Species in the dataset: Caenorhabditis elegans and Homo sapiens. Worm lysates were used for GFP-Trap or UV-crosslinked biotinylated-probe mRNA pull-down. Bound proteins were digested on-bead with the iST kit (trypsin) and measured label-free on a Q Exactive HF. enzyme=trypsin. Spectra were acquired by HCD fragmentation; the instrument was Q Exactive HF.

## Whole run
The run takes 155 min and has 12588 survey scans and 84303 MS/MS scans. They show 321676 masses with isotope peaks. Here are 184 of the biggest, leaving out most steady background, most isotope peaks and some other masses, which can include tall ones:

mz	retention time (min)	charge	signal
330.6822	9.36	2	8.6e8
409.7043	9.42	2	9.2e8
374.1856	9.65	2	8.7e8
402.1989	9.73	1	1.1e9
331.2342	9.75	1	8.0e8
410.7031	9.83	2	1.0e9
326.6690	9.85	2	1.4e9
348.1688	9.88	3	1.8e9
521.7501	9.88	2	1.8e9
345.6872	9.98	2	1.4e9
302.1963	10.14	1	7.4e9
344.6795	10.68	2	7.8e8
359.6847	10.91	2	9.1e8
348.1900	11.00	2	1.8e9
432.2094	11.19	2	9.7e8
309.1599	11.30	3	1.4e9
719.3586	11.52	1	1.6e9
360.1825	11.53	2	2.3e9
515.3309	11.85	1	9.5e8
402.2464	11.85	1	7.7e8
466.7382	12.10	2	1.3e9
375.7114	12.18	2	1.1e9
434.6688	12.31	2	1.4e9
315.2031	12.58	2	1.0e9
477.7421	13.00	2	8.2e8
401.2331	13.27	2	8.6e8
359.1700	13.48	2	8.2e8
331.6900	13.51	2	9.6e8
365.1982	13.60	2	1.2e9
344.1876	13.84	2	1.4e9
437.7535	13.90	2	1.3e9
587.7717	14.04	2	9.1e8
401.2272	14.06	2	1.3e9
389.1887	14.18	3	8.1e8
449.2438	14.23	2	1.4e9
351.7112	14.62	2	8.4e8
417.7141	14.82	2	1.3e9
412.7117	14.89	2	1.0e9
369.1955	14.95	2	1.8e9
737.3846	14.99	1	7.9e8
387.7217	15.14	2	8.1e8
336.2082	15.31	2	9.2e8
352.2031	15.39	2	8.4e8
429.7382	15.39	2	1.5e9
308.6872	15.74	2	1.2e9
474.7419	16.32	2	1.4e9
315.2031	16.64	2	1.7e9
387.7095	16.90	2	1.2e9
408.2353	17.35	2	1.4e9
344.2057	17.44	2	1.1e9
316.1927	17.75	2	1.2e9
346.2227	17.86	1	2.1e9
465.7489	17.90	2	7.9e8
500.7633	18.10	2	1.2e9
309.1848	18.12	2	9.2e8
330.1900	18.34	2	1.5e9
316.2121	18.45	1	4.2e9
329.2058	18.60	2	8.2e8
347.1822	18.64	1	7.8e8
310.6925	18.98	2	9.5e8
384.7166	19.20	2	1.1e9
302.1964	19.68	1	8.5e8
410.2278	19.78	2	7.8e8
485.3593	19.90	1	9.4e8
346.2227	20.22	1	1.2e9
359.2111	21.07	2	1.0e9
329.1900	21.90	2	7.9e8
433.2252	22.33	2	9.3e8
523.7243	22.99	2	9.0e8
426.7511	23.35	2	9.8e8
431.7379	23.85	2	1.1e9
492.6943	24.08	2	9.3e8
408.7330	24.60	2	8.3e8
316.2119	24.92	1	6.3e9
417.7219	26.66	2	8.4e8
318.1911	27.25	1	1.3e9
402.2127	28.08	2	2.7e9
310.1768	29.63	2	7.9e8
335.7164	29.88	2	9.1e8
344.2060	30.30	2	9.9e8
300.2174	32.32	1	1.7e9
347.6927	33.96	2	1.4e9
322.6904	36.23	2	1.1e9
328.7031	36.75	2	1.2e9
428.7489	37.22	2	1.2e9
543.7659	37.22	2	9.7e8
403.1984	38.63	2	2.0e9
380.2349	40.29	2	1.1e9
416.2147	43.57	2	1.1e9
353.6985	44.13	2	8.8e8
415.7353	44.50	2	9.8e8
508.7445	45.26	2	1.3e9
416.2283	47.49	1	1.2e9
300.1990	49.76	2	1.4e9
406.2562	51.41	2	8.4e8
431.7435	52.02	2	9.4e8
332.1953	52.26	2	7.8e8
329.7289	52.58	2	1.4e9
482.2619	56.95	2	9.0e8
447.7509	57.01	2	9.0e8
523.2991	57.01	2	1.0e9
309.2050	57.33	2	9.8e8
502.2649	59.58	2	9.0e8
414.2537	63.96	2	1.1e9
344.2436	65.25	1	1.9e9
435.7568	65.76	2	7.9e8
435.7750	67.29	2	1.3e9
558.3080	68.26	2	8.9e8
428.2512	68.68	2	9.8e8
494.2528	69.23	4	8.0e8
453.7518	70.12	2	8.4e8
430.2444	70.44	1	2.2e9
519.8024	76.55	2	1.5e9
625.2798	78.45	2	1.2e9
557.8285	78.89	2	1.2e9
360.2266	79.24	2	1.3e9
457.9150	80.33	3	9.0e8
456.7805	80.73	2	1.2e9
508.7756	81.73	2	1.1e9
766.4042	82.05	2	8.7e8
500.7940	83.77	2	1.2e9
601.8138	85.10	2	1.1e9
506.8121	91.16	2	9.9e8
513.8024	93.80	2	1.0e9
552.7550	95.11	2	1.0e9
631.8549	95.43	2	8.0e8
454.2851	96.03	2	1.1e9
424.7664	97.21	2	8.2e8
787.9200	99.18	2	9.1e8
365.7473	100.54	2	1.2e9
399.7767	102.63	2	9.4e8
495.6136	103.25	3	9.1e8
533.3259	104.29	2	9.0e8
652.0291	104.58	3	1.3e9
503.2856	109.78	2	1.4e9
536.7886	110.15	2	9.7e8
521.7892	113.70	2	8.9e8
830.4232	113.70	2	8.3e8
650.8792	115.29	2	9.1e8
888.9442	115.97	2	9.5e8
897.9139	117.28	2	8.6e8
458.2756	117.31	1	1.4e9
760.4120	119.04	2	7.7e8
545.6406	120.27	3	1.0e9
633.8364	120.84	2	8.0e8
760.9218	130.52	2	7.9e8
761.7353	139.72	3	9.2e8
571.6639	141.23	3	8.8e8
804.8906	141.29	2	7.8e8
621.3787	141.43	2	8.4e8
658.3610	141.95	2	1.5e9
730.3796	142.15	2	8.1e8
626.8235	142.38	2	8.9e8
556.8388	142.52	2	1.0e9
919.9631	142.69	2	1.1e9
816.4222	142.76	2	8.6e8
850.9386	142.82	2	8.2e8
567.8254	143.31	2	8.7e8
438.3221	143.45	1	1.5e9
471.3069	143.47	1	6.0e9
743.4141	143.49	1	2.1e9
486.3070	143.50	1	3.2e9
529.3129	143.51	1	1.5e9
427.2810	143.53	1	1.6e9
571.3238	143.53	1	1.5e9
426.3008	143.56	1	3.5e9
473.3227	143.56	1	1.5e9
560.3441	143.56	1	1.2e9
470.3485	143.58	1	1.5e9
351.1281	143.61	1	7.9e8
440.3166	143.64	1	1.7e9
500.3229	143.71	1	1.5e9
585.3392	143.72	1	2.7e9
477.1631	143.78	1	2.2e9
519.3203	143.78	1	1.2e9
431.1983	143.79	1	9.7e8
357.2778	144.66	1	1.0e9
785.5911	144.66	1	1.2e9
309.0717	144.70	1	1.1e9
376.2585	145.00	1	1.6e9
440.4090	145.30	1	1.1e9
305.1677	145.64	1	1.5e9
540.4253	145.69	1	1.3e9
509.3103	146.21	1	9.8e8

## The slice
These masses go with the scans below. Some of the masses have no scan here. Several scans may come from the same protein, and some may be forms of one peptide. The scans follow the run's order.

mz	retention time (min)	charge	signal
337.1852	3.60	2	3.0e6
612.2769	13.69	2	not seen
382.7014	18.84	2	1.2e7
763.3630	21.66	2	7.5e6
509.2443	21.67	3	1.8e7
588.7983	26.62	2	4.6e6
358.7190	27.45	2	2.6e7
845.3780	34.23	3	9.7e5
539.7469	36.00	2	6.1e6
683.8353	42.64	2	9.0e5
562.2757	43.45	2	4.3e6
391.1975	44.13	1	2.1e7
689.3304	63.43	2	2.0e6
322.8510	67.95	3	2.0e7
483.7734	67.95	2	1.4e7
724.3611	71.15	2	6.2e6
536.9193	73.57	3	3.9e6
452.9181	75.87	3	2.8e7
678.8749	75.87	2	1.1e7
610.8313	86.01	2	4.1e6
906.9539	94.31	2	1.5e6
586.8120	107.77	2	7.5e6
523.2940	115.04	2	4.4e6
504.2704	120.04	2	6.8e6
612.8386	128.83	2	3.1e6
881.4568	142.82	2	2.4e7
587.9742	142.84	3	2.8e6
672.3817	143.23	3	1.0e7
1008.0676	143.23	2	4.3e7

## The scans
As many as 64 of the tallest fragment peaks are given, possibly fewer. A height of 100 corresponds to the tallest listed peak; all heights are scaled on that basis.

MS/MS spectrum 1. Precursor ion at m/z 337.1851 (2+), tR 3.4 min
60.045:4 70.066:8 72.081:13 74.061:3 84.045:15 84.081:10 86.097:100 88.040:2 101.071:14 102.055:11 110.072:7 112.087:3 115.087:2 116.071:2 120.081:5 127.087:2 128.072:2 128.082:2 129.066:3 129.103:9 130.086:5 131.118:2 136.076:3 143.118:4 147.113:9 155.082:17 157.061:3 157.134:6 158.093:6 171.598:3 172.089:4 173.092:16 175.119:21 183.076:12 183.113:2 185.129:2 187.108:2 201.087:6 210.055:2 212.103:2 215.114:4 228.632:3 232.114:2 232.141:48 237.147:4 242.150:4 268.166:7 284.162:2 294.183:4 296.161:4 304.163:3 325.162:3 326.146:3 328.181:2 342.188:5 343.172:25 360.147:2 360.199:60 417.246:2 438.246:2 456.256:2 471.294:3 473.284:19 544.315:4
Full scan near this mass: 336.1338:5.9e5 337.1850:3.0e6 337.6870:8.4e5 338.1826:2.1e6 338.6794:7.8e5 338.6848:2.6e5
Ions assigned: nothing assigned
Best hit: no peptide assigned

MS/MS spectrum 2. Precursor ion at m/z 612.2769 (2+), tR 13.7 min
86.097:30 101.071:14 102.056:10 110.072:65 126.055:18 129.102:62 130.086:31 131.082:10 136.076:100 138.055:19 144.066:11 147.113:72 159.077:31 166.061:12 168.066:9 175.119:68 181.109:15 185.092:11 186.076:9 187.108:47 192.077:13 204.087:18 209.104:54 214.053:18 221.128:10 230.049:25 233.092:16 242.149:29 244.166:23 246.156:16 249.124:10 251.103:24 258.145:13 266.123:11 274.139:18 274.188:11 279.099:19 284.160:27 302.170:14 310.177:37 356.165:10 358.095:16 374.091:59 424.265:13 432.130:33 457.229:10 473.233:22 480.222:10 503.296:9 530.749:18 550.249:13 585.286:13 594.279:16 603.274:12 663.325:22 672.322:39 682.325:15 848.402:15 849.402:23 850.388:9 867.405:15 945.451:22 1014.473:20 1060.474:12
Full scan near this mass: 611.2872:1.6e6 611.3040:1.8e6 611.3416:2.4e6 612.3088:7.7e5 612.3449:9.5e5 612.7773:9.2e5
Ions assigned:
129.102  y1-18
130.086  y1-17
136.076  imm(Y)
147.113  y1
251.103  a2
279.099  b2
310.177  y2
473.233  y8^2+
530.749  y9^2+
585.286  y5
603.274  precursor-18^2+
672.322  y6
945.451  y8
1060.474  y9
Best hit: YDSK[+58.0055]SSSTYK
Confidence: leaning, 75%
Competing matches: none

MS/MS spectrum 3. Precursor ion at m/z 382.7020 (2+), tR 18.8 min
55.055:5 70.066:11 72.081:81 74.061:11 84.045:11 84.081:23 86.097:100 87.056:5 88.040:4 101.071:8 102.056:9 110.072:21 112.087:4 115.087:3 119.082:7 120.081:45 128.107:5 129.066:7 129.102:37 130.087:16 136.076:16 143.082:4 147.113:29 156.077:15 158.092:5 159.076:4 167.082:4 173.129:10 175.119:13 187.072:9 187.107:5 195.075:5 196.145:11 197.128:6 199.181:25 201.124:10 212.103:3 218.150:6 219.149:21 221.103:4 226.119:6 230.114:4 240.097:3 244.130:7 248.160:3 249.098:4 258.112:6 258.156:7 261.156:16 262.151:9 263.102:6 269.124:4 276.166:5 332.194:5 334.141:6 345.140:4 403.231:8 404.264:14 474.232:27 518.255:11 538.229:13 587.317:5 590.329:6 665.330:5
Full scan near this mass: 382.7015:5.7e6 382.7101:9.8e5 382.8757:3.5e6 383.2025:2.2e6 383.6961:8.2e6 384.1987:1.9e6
Ions assigned:
72.081  imm(V)
84.081  imm(K-17)
87.056  imm(N)
88.040  imm(D)
120.081  imm(F)
129.102  y1-18
130.087  y1-17
147.113  y1
219.149  a2
244.130  y2-17
261.156  y2
332.194  y3
334.141  internal-FDA
403.231  y4
518.255  y5
665.330  y6
Best hit: VFDAANK
Confidence: confident, 99%
Competing matches: none

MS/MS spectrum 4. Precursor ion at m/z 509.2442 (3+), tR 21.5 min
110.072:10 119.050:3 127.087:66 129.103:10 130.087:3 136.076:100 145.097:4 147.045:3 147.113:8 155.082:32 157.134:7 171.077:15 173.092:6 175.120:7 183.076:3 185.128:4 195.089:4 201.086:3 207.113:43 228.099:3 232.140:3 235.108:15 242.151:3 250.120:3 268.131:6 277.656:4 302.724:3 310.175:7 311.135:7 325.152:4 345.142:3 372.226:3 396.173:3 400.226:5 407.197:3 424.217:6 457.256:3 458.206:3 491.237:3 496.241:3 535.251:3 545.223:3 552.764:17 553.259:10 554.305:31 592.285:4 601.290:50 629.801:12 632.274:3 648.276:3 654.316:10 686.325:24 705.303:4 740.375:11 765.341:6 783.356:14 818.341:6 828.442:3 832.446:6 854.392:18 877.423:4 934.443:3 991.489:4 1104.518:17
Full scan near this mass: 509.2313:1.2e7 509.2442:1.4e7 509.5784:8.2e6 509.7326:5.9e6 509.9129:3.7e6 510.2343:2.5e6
Ions assigned:
110.072  imm(H)
127.087  a2
155.082  b2
171.077  internal-P[+15.9949]G
175.120  y1
195.089  internal-GH
228.099  internal-P[+15.9949]GG
232.140  y2
250.120  b3-18
268.131  b3
277.656  y6^2+
325.152  b4
400.226  y4
457.256  y5
496.241  y11^2+
535.251  b6
552.764  y12^2+
554.305  y6
592.285  y13-18^2+
601.290  y13^2+
629.801  y14^2+
686.325  y15^2+
740.375  y8
877.423  y9
934.443  y10
1104.518  y12
Best hit: GPP[+15.9949]GPP[+15.9949]GGHGEPGPAGR
Confidence: fairly confident, 90%
Competing matches: none

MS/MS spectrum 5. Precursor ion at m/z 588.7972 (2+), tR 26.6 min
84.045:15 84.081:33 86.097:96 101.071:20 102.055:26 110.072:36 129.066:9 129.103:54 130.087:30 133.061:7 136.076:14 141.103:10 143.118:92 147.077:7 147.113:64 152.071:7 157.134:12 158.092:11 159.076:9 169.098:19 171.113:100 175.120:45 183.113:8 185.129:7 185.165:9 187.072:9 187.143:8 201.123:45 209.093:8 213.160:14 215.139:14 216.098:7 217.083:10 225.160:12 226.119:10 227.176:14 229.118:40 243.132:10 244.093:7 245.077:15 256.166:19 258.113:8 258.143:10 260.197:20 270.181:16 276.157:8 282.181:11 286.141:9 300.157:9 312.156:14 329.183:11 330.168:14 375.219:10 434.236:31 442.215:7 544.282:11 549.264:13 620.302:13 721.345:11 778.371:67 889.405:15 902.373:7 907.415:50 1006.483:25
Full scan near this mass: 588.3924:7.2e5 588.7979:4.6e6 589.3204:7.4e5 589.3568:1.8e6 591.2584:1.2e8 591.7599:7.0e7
Ions assigned:
84.045  imm(E-18)
102.055  imm(E)
143.118  a2
158.092  y1-17
171.113  b2
175.120  y1
270.181  b3
286.141  internal-VEG
434.236  y4
549.264  y5
620.302  y6
721.345  y7
778.371  y8
889.405  y9-18
907.415  y9
1006.483  y10
Best hit: AVVEGTADSATR
Confidence: confident, 99%
Competing matches: none

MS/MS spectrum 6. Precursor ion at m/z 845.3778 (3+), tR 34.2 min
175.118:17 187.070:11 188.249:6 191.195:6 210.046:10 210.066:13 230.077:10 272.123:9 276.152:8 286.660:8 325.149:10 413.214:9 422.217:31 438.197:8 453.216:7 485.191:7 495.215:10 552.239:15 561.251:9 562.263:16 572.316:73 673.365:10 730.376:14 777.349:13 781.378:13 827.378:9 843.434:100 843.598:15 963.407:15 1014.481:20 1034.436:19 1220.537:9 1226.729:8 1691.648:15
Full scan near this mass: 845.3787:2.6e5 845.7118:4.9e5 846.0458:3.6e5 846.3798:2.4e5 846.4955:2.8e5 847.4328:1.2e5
Ions assigned:
175.118  y1
187.070  internal-GE
230.077  internal-DGG
272.123  internal-P[+15.9949]GT
286.660  y5^2+
325.149  b4
413.214  y8-18^2+
422.217  y8^2+
438.197  b5
495.215  b6
552.239  b7
572.316  y5
673.365  y6
730.376  y7
777.349  b9
843.434  y8
963.407  b11
1014.481  y10
1034.436  b12
1220.537  b14
Best hit: GPP[+15.9949]GP[+15.9949]GGPQGEAGEDGGAGNP[+15.9949]GTP[+15.9949]GQVR
Confidence: leaning, 70%
Competing matches: none

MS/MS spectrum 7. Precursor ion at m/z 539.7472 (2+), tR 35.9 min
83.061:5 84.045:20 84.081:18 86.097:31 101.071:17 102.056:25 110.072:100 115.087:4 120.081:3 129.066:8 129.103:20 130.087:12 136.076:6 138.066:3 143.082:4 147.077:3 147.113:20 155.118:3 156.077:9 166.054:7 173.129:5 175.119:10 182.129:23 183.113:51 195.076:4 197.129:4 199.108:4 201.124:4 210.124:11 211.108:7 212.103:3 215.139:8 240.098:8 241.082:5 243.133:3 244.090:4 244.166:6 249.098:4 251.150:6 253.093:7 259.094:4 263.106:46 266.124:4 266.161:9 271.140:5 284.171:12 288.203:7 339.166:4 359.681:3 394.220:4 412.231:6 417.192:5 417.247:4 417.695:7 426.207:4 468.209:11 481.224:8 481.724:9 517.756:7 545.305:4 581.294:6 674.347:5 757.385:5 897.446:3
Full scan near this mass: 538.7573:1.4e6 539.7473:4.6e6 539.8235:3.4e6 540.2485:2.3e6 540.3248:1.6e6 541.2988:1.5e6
Ions assigned:
84.045  imm(E-18)
86.097  imm(L/I)
101.071  imm(Q)
102.056  a1
175.119  y1
240.098  b2-18
241.082  b2-17
288.203  y2
417.247  y3
545.305  y4
674.347  y5
757.385  y6-64
Best hit: EQM[+15.9949]EQELR
Confidence: fairly confident, 90%
Competing matches: none

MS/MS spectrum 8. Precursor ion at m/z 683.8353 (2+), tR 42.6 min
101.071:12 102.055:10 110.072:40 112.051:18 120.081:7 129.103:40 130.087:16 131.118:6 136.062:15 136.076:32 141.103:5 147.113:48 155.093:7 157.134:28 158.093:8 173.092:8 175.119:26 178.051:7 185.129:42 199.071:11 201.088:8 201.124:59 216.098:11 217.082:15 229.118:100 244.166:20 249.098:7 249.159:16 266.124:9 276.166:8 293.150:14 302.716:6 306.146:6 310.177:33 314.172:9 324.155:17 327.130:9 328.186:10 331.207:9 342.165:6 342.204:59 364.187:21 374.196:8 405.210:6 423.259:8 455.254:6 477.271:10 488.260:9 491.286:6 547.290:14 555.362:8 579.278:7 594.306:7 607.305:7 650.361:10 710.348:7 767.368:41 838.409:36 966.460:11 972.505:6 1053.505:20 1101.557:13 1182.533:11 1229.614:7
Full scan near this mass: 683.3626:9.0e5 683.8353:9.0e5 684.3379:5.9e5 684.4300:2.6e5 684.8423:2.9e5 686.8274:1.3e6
Ions assigned:
101.071  imm(Q)
102.055  imm(E)
136.076  imm(Y)
157.134  a2
158.093  y1-17
175.119  y1
185.129  b2
314.172  b3
331.207  y3
547.290  y5
710.348  y6
767.368  y7
838.409  y8
966.460  y9
1053.505  y10
1182.533  y11
Best hit: LAESQAGYSEGVR
Confidence: confident, 99%
Competing matches: none

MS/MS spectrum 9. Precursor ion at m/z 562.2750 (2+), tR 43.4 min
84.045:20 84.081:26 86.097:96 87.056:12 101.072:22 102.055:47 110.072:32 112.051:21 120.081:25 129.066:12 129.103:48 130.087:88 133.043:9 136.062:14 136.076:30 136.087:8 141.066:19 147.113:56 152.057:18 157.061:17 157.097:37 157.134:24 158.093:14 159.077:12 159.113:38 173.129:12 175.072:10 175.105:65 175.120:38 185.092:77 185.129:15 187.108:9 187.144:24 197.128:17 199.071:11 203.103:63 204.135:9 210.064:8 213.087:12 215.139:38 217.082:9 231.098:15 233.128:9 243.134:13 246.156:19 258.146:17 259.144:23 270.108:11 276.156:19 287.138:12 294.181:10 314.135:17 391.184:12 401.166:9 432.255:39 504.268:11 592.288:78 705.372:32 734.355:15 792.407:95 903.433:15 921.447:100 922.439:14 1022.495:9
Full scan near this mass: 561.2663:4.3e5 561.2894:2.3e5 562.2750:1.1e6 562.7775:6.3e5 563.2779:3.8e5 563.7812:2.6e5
Ions assigned:
84.045  imm(E-18)
86.097  imm(L/I)
102.055  imm(E)
133.043  imm(C(cam))
158.093  y1-17
159.113  internal-SV-28
175.120  y1
185.092  b2-18
187.108  internal-SV
199.071  internal-ES-18
203.103  b2
213.087  internal-TE-18
217.082  internal-ES
231.098  internal-TE
246.156  y2
258.146  internal-SVA
314.135  b3-18
401.166  b4-18
432.255  y4
592.288  y5
705.372  y6
792.407  y7
903.433  y8-18
921.447  y8
1022.495  y9
Best hit: TTESLC[+57.0215]SVAR
Confidence: confident, 99%
Competing matches: none

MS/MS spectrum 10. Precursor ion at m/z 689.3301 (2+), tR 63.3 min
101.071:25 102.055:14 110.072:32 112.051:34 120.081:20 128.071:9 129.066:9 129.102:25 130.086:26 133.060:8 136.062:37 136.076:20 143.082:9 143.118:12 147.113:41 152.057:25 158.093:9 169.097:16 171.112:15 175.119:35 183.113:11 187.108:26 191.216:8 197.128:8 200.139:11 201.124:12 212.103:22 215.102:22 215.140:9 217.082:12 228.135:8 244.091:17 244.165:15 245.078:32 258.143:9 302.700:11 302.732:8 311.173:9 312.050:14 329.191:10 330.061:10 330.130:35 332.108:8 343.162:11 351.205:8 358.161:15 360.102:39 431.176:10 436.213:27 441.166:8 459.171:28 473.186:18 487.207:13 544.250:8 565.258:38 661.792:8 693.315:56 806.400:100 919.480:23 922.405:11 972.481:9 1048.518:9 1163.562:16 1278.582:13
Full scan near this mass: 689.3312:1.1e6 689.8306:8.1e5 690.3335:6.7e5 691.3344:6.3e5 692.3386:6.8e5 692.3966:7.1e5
Ions assigned:
101.071  imm(Q)
102.055  imm(E)
158.093  y1-17
175.119  y1
187.108  a2
215.102  b2
330.130  b3
358.161  internal-DEI
360.102  internal-DDE
431.176  a4
436.213  y4
441.166  b4-18
459.171  b4
473.186  internal-DDEI
565.258  y5
693.315  y6
806.400  y7
919.480  y8
1048.518  y9
1163.562  y10
1278.582  y11
Best hit: VDDEILQESSSR
Confidence: confident, 99%
Competing matches: none

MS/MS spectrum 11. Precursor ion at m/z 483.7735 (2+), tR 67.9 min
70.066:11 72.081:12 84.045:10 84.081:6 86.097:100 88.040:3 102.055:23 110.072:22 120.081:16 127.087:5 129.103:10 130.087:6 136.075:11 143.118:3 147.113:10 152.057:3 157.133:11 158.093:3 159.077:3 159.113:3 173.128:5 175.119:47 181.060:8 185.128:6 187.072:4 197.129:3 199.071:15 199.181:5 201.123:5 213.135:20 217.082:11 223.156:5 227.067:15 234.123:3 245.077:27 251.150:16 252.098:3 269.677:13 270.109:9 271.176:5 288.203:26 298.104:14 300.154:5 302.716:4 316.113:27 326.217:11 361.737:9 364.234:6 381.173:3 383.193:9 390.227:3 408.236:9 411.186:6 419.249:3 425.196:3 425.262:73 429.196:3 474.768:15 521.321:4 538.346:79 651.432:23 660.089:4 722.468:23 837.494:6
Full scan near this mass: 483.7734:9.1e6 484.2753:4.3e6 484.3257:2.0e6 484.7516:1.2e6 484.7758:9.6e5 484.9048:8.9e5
Ions assigned:
84.045  imm(E-18)
86.097  imm(L/I)
88.040  imm(D)
102.055  a1
110.072  imm(H)
157.133  internal-AL-28
158.093  y1-17
159.077  internal-DA-28
175.119  y1
185.128  internal-AL
187.072  internal-DA
217.082  a2
223.156  internal-LH-28
227.067  b2-18
245.077  b2
251.150  internal-LH
269.677  y4^2+
271.176  y2-17
288.203  y2
298.104  b3-18
300.154  internal-DAL
316.113  b3
326.217  y5^2+
361.737  y6^2+
364.234  internal-LLH
408.236  y3-17
411.186  b4-18
419.249  y7^2+
425.262  y3
429.196  b4
474.768  precursor-18^2+
521.321  y4-17
538.346  y4
651.432  y5
722.468  y6
837.494  y7
Best hit: EDALLHLR
Confidence: confident, 99%
Competing matches: none

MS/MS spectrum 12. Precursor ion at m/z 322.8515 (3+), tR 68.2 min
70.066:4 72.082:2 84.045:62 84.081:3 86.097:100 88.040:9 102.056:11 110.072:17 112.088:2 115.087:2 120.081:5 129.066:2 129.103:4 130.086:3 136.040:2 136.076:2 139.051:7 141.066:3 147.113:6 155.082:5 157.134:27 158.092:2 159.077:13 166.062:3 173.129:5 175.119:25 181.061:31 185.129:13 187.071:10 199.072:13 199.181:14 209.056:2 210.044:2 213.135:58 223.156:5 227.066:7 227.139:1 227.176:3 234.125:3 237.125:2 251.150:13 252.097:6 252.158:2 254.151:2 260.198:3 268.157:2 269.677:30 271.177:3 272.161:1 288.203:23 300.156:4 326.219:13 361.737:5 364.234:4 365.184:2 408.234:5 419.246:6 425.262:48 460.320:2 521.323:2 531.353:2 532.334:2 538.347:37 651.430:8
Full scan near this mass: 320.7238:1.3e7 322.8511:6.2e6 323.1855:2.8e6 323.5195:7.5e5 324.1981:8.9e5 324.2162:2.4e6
Same neutral mass as scan 11, in a different charge state and at about the same time. The peaks in common include scan 11's y2, y3, y4, y4^2+, y5, y5^2+, y6^2+ and y7^2+.
Ions assigned:
84.045  imm(E-18)
86.097  imm(L/I)
88.040  imm(D)
102.056  a1
110.072  imm(H)
112.088  imm(R-17)
157.134  internal-AL-28
158.092  y1-17
159.077  internal-DA-28
175.119  y1
185.129  internal-AL
187.071  internal-DA
199.181  internal-LL-28
213.135  y3^2+
223.156  internal-LH-28
227.066  b2-18
227.176  internal-LL
251.150  internal-LH
269.677  y4^2+
271.177  y2-17
288.203  y2
300.156  internal-DAL
326.219  y5^2+
361.737  y6^2+
364.234  internal-LLH
408.234  y3-17
419.246  y7^2+
425.262  y3
521.323  y4-17
538.347  y4
651.430  y5
Best hit: EDALLHLR
Confidence: confident, 99%
Competing matches: none

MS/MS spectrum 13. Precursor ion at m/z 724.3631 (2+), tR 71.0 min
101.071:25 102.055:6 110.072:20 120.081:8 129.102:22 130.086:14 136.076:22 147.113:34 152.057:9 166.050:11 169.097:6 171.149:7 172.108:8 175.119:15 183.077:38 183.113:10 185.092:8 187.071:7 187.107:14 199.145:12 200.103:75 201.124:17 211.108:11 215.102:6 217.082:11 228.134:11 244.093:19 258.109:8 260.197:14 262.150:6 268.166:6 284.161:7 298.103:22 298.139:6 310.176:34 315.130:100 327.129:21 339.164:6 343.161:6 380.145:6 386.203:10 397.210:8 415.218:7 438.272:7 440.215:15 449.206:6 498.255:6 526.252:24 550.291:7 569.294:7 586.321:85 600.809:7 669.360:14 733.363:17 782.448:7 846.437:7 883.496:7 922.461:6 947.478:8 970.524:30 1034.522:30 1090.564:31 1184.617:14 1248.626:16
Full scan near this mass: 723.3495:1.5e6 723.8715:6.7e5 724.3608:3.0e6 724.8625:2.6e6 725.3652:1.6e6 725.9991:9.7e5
Ions assigned:
101.071  imm(Q)
129.102  y1-18
130.086  y1-17
147.113  y1
169.097  internal-VS-18
172.108  a2
183.077  b2-17
187.107  internal-VS
200.103  b2
215.102  internal-DV
244.093  internal-QD
260.197  y2
298.103  b3-17
315.130  b3
327.129  internal-PND
343.161  internal-QDV
440.215  internal-PNDL
449.206  internal-STLM[+15.9949]
569.294  y5-17
586.321  y5
669.360  y6-64
733.363  y6
846.437  y7
947.478  y8
970.524  y9-64
1034.522  y9
1184.617  y11-64
1248.626  y11
Best hit: AQDVSTLM[+15.9949]PNDLK
Confidence: confident, 99%
Competing matches: none

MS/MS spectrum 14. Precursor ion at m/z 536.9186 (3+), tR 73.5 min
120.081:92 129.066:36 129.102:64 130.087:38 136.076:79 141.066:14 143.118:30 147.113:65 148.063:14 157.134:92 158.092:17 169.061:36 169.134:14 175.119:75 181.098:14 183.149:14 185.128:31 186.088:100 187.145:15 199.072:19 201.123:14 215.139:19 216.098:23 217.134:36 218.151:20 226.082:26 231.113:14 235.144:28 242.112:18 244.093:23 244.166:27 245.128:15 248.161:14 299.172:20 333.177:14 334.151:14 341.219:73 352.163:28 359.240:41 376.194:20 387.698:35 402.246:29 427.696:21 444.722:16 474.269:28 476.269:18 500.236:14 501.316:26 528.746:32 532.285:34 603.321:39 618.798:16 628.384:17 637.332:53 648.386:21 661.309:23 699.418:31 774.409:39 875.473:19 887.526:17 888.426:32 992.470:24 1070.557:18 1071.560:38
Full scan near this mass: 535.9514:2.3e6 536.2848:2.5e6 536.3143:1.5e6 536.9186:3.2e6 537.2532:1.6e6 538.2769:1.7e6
Ions assigned:
120.081  imm(F)
129.102  y1-18
130.087  y1-17
136.076  imm(Y)
147.113  y1
216.098  a2
226.082  b2-18
244.093  b2
248.161  y2
476.269  y4
618.798  y10^2+
992.470  y8
Best hit: NEQPFSEYHDLTK at M+1
Confidence: fairly confident, 90%
Competing matches: none

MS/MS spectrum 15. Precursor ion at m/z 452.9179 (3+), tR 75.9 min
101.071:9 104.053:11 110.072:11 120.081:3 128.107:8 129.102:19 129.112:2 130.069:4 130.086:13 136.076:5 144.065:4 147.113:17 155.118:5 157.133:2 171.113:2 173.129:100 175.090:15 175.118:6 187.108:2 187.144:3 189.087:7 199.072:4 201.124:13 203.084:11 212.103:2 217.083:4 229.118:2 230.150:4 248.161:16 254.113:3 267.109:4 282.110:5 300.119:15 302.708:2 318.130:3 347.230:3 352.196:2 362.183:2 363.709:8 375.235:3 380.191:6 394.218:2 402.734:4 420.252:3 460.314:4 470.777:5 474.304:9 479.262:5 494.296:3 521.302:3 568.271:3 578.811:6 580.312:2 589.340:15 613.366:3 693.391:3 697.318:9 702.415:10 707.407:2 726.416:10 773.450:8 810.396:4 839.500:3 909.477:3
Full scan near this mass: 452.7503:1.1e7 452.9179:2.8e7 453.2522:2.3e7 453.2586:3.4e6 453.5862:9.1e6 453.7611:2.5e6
Ions assigned:
110.072  imm(H)
129.102  y1-18
130.086  y1-17
147.113  y1
173.129  a2
189.087  internal-DT-28
199.072  internal-DT-18
201.124  b2
217.083  internal-DT
230.150  y2-18
248.161  y2
267.109  internal-HE
300.119  internal-DTT-18
318.130  internal-DTT
347.230  y3
352.196  internal-TLH
362.183  internal-LHE-18
363.709  y6^2+
380.191  internal-LHE
420.252  y7^2+
460.314  y4
470.777  y8^2+
479.262  internal-HEIV
521.302  y9^2+
578.811  y10^2+
726.416  y6
839.500  y7
Best hit: TVDTTLHEIVTK
Confidence: confident, 99%
Competing matches: none
Likely interfering peptide: MALDVVTR, charge 2, m/z 452.75; its peaks: y1 175.118, b2 203.084, y3 375.235, y4 474.304, y6 702.415, y7 773.450

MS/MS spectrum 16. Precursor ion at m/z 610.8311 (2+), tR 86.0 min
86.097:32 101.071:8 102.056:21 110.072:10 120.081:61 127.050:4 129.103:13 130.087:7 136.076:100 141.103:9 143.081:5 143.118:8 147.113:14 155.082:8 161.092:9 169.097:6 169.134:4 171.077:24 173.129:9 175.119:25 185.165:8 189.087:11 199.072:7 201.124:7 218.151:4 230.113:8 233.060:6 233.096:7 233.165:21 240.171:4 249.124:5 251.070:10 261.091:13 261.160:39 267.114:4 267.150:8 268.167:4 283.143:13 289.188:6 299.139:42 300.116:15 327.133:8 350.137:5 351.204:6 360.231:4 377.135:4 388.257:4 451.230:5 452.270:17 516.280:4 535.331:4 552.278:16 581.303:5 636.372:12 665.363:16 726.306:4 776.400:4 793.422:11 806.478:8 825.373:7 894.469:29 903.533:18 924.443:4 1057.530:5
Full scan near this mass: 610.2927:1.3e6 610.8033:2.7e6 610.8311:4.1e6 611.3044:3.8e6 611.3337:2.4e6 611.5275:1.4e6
Ions assigned:
86.097  imm(L/I)
102.056  imm(E)
120.081  imm(F)
129.103  y1-18
130.087  y1-17
147.113  y1
161.092  a2
171.077  b2-18
189.087  b2
201.124  y2-17
218.151  y2
268.167  internal-PGI
289.188  y3
300.116  b3-18
388.257  y4
452.270  y9^2+
516.280  internal-PGITF
535.331  y5
636.372  y6
806.478  y8
903.533  y9
Best hit: TSEPGITFVAAK
Confidence: confident, 99%
Competing matches: none

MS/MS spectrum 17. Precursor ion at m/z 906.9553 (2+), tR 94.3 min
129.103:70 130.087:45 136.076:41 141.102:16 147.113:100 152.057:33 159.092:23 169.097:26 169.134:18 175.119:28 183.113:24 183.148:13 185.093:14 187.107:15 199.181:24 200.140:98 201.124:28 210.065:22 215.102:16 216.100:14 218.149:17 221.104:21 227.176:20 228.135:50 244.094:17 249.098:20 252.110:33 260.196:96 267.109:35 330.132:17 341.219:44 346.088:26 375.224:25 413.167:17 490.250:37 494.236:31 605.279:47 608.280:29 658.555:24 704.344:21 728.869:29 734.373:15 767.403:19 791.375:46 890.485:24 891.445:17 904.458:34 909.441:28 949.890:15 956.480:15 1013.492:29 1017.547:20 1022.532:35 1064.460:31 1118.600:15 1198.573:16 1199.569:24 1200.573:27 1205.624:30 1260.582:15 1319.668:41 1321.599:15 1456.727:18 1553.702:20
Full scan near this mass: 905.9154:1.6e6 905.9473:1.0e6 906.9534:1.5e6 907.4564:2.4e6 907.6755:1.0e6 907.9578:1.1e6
Ions assigned:
129.103  y1-18
130.087  y1-17
147.113  y1
169.097  internal-SV-18
183.113  internal-LS-18
187.107  internal-SV
199.181  internal-LL-28
200.140  a2
201.124  internal-LS
215.102  internal-VD
227.176  internal-LL
228.135  b2
249.098  internal-EH-18
252.110  internal-HN
260.196  y2
267.109  internal-EH
330.132  internal-VDD
346.088  internal-DDD
375.224  y3
490.250  y4
494.236  b4
605.279  y5
608.280  b5
704.344  y6
728.869  y13^2+
791.375  y7
904.458  y8
909.441  b8
1017.547  y9
1022.532  b9
1118.600  y10
1205.624  y11
1319.668  y12
1456.727  y13
1553.702  b14
Best hit: NIEHNSTLLSVDDDLK
Confidence: confident, 99%
Competing matches: none

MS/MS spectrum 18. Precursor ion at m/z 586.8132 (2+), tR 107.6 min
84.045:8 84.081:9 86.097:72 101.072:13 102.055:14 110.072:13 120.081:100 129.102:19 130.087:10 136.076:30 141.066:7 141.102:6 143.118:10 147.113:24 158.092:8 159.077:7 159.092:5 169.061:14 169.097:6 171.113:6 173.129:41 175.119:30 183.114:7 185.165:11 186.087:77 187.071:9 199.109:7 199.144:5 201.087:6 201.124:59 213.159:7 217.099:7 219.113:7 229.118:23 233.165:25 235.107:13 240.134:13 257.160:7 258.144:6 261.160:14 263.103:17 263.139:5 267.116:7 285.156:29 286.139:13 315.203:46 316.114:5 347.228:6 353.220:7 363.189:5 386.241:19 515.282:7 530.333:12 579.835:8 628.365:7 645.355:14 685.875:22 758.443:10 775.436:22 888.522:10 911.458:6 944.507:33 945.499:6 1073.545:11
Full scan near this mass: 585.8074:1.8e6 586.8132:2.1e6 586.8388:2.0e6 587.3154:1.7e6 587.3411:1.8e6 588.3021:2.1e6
Ions assigned:
84.045  imm(E-18)
86.097  imm(L/I)
102.055  imm(E)
158.092  y1-17
175.119  y1
201.124  a2
229.118  b2
258.144  a3
286.139  b3
316.114  internal-EGE
530.333  y4
645.355  y5
758.443  y6
944.507  y8
1073.545  y9
Best hit: VEGEIDELLR
Confidence: confident, 99%
Competing matches: none

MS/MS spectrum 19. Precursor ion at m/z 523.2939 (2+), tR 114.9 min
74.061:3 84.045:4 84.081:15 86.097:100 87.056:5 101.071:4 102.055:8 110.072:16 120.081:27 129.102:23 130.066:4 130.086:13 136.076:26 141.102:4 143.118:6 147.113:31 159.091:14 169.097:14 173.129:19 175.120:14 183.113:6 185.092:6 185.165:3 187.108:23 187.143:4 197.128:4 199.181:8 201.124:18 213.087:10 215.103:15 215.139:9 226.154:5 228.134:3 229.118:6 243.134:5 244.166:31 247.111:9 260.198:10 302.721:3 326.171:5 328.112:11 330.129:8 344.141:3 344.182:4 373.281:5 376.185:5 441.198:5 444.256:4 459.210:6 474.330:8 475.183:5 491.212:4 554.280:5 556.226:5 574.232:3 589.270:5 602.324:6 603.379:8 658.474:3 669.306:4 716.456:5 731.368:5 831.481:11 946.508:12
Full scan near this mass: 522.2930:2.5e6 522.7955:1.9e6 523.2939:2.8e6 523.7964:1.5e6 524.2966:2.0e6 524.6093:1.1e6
Ions assigned:
74.061  imm(T)
84.045  imm(E-18)
84.081  imm(K-17)
86.097  imm(L/I)
102.055  imm(E)
129.102  y1-18
130.086  y1-17
147.113  y1
187.108  a2
215.103  b2
260.198  y2
326.171  internal-LET-18
330.129  b3
344.182  internal-LET
373.281  y3
459.210  internal-DLET
474.330  y4
603.379  y5
716.456  y6
831.481  y7
946.508  y8
Best hit: VDDLETLLK
Confidence: confident, 99%
Competing matches: none

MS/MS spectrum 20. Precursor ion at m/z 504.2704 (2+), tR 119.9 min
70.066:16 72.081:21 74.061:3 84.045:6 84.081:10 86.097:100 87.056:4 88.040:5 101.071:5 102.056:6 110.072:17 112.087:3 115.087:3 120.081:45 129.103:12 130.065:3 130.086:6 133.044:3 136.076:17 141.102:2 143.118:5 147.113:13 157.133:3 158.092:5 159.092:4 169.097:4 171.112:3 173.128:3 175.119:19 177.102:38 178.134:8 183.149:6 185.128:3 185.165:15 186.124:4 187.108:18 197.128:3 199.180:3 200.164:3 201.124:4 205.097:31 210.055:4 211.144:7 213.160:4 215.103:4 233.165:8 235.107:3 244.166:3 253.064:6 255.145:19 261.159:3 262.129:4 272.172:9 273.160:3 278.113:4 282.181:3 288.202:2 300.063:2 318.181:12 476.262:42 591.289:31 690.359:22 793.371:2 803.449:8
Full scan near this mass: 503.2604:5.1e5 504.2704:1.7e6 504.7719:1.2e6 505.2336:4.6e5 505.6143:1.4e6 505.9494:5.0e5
Ions assigned:
70.066  imm(P)
72.081  imm(V)
86.097  imm(L/I)
88.040  imm(D)
112.087  imm(R-17)
120.081  imm(F)
158.092  y1-17
175.119  y1
177.102  a2
185.165  internal-LV-28
187.108  internal-VD-28
205.097  b2
213.160  internal-LV
215.103  internal-VD
233.165  internal-FL-28
255.145  y2-17
261.159  internal-FL
272.172  y2
318.181  b3
476.262  y4
591.289  y5
690.359  y6
803.449  y7
Best hit: GFLVDGFPR
Confidence: confident, 99%
Competing matches: none

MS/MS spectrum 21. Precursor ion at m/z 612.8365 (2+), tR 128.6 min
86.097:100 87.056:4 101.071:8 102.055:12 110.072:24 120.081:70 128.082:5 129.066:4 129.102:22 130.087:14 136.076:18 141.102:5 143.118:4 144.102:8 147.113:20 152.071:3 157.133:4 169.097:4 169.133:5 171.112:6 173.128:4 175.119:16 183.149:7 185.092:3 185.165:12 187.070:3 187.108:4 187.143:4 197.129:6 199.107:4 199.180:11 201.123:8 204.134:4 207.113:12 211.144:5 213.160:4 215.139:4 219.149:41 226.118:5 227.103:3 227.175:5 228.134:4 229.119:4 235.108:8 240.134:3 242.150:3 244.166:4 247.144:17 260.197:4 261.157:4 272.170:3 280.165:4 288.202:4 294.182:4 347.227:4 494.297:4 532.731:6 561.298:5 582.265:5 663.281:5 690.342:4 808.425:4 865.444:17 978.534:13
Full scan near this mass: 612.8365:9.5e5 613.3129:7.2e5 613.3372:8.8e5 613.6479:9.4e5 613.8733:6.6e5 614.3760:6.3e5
Ions assigned:
86.097  imm(L/I)
101.071  imm(Q)
102.055  imm(E)
120.081  imm(F)
129.102  y1-18
130.087  y1-17
143.118  internal-IG-28
147.113  y1
171.112  internal-IG
173.128  internal-SL-28
185.165  internal-VI-28
201.123  internal-SL
207.113  internal-FS-28
213.160  internal-VI
219.149  a2
228.134  internal-IGG
235.108  internal-FS
247.144  b2
260.197  y2
347.227  y3
494.297  y4
808.425  y7
865.444  y8
978.534  y9
Best hit: FVIGGQEFSLK
Confidence: confident, 99%
Competing matches: none

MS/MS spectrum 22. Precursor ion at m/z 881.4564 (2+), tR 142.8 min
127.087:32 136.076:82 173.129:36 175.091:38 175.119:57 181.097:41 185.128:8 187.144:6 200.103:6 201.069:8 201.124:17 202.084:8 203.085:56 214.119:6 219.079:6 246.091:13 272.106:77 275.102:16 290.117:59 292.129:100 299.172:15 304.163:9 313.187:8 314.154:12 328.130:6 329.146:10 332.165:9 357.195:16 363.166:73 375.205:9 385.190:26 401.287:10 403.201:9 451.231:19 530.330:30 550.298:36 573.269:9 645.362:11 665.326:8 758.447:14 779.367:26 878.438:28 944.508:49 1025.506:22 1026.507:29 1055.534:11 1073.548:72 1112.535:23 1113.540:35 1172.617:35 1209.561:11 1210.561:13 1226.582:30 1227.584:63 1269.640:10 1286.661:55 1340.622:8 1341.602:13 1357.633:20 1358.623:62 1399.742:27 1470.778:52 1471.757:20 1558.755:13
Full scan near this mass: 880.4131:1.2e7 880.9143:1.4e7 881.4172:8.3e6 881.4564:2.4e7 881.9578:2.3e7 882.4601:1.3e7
Compared with scan 18, this peptide measures about 589.29 Da heavier. The peaks in common include scan 18's y1, y4, y5, y6, y8 and y9.
Ions assigned:
136.076  imm(Y)
175.119  y1
185.128  internal-AL
200.103  internal-QA
214.119  internal-NV
275.102  b2-17
292.129  b2
299.172  internal-ALN
313.187  internal-QAL
363.166  b3
401.287  y3
530.330  y4
573.269  b5-17
645.362  y5
758.447  y6
944.508  y8
1055.534  y9-18
1073.548  y9
1172.617  y10
1269.640  y11-17
1286.661  y11
1399.742  y12
1470.778  y13
Best hit: YQALNVEGEIDELLR
Confidence: confident, 99%
Competing matches: none
Likely interfering peptide: AMSIMNSFVNDVFER, charge 2, m/z 880.41; its peaks: b2 203.085, b3 290.117, y2 304.163, b4 403.201, y3 451.231, y4 550.298, y5 665.326, y6 779.367, y7 878.438, y8 1025.506, y9 1112.535, y10 1226.582

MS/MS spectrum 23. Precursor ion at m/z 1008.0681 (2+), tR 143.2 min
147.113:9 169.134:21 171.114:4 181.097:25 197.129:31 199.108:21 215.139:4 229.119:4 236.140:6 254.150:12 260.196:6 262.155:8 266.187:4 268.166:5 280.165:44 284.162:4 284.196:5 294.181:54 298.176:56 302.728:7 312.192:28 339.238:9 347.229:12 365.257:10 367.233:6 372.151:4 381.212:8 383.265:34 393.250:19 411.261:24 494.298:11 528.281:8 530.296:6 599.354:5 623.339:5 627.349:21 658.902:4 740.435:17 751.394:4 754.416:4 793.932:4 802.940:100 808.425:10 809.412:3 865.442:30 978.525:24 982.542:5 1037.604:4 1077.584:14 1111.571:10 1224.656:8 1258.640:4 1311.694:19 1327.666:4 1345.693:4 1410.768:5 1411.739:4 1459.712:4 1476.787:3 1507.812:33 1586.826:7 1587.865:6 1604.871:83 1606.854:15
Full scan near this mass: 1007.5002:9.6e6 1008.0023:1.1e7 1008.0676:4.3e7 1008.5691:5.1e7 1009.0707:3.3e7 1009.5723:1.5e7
Relative to scan 21, the neutral mass is about 790.46 Da heavier. The peaks in common include scan 21's y1, y2, y3, y4, y7, y8 and y9. Moved by the same mass: that scan's b2 to 1037.604 (b10 here).
Ions assigned:
147.113  y1
169.134  a2
171.114  internal-IG
181.097  internal-PT-18
197.129  b2
199.108  internal-PT
215.139  internal-TL
260.196  y2
280.165  b3-18
284.162  internal-PVS
294.181  internal-PPV
298.176  b3
312.192  internal-PTL
347.229  y3
372.151  internal-GGQE
381.212  internal-PPVS
383.265  a4
393.250  b4-18
411.261  b4
494.298  y4
528.281  internal-PPVSF
530.296  y10-18^2+
623.339  y5
627.349  internal-PPVSFV
751.394  y6
754.416  y14^2+
793.932  y15-18^2+
802.940  y15^2+
808.425  y7
865.442  y8
978.525  y9
1037.604  b10
1224.656  y11
1311.694  y12
1410.768  y13
1507.812  y14
1604.871  y15
Best hit: VPTLPPVSFVIGGQEFSLK
Confidence: confident, 99%
Competing matches: none

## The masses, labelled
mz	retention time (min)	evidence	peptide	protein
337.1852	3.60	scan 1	unknown	-
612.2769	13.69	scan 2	YDSK[+58.0055]SSSTYK (uncertain)	asp-4, if the peptide is right
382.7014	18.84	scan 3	VFDAANK	F40F8.1
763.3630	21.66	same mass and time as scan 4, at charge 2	GPP[+15.9949]GPP[+15.9949]GGHGEPGPAGR	col-20
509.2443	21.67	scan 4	GPP[+15.9949]GPP[+15.9949]GGHGEPGPAGR	col-20
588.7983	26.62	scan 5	AVVEGTADSATR	prp-18
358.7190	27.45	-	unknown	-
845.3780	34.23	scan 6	GPP[+15.9949]GP[+15.9949]GGPQGEAGEDGGAGNP[+15.9949]GTP[+15.9949]GQVR (uncertain)	col-20, if the peptide is right
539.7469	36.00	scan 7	EQM[+15.9949]EQELR	tnt-2
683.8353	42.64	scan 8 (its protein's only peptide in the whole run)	LAESQAGYSEGVR	AAA+ ATPase domain-containing protein (Q9NAC1) (rests on one peptide)
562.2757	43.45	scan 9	TTESLC[+57.0215]SVAR	lin-24
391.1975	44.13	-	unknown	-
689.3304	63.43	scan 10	VDDEILQESSSR	prp-18
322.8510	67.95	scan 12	EDALLHLR	rmd-2
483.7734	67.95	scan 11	EDALLHLR	rmd-2
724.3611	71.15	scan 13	AQDVSTLM[+15.9949]PNDLK	tnt-2
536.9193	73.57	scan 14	NEQPFSEYHDLTK at M+1	-
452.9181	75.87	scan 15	TVDTTLHEIVTK	acl-1
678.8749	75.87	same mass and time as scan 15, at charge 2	TVDTTLHEIVTK	acl-1
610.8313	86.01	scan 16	TSEPGITFVAAK	asp-4 (or a close relative)
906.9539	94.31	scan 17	NIEHNSTLLSVDDDLK	prp-18
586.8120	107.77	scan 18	VEGEIDELLR	asp-4
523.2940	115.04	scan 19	VDDLETLLK	rmd-2
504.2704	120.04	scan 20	GFLVDGFPR	F40F8.1
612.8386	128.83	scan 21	FVIGGQEFSLK	asp-4
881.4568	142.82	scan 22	YQALNVEGEIDELLR	asp-4
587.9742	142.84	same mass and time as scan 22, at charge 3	YQALNVEGEIDELLR	asp-4
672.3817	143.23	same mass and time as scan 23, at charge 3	VPTLPPVSFVIGGQEFSLK	asp-4
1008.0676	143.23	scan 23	VPTLPPVSFVIGGQEFSLK	asp-4

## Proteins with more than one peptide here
- Scans 3 and 20: 2 peptides of UMP-CMP kinase 2 (F40F8.1, Q20230). These scans cover residues 83-91 and 184-190 of its 191 residues.
- Scans 5, 10 and 17: 3 peptides of Pre-mRNA-splicing factor 18 (prp-18, O45431). These scans cover residues 58-69, 147-158 and 174-189 of its 352 residues.
- Scans 7 and 13: 2 peptides of Troponin T (tnt-2, Q7Z072). These scans cover residues 103-110 and 230-242 of its 428 residues.
- Scans 11, 12 and 19: 2 peptides of TPR_REGION domain-containing protein (rmd-2, Q8MQB5). These scans cover residues 56-64 and 273-280 of its 378 residues.
- Scans 16, 18, 21, 22 and 23: 5 peptides of Aspartic protease 4 (asp-4, Q21966). These scans cover residues 73-87, 187-198 and 335-353 of its 444 residues. 1 of the peptides could also come from a close relative. Scan 2 may belong here too.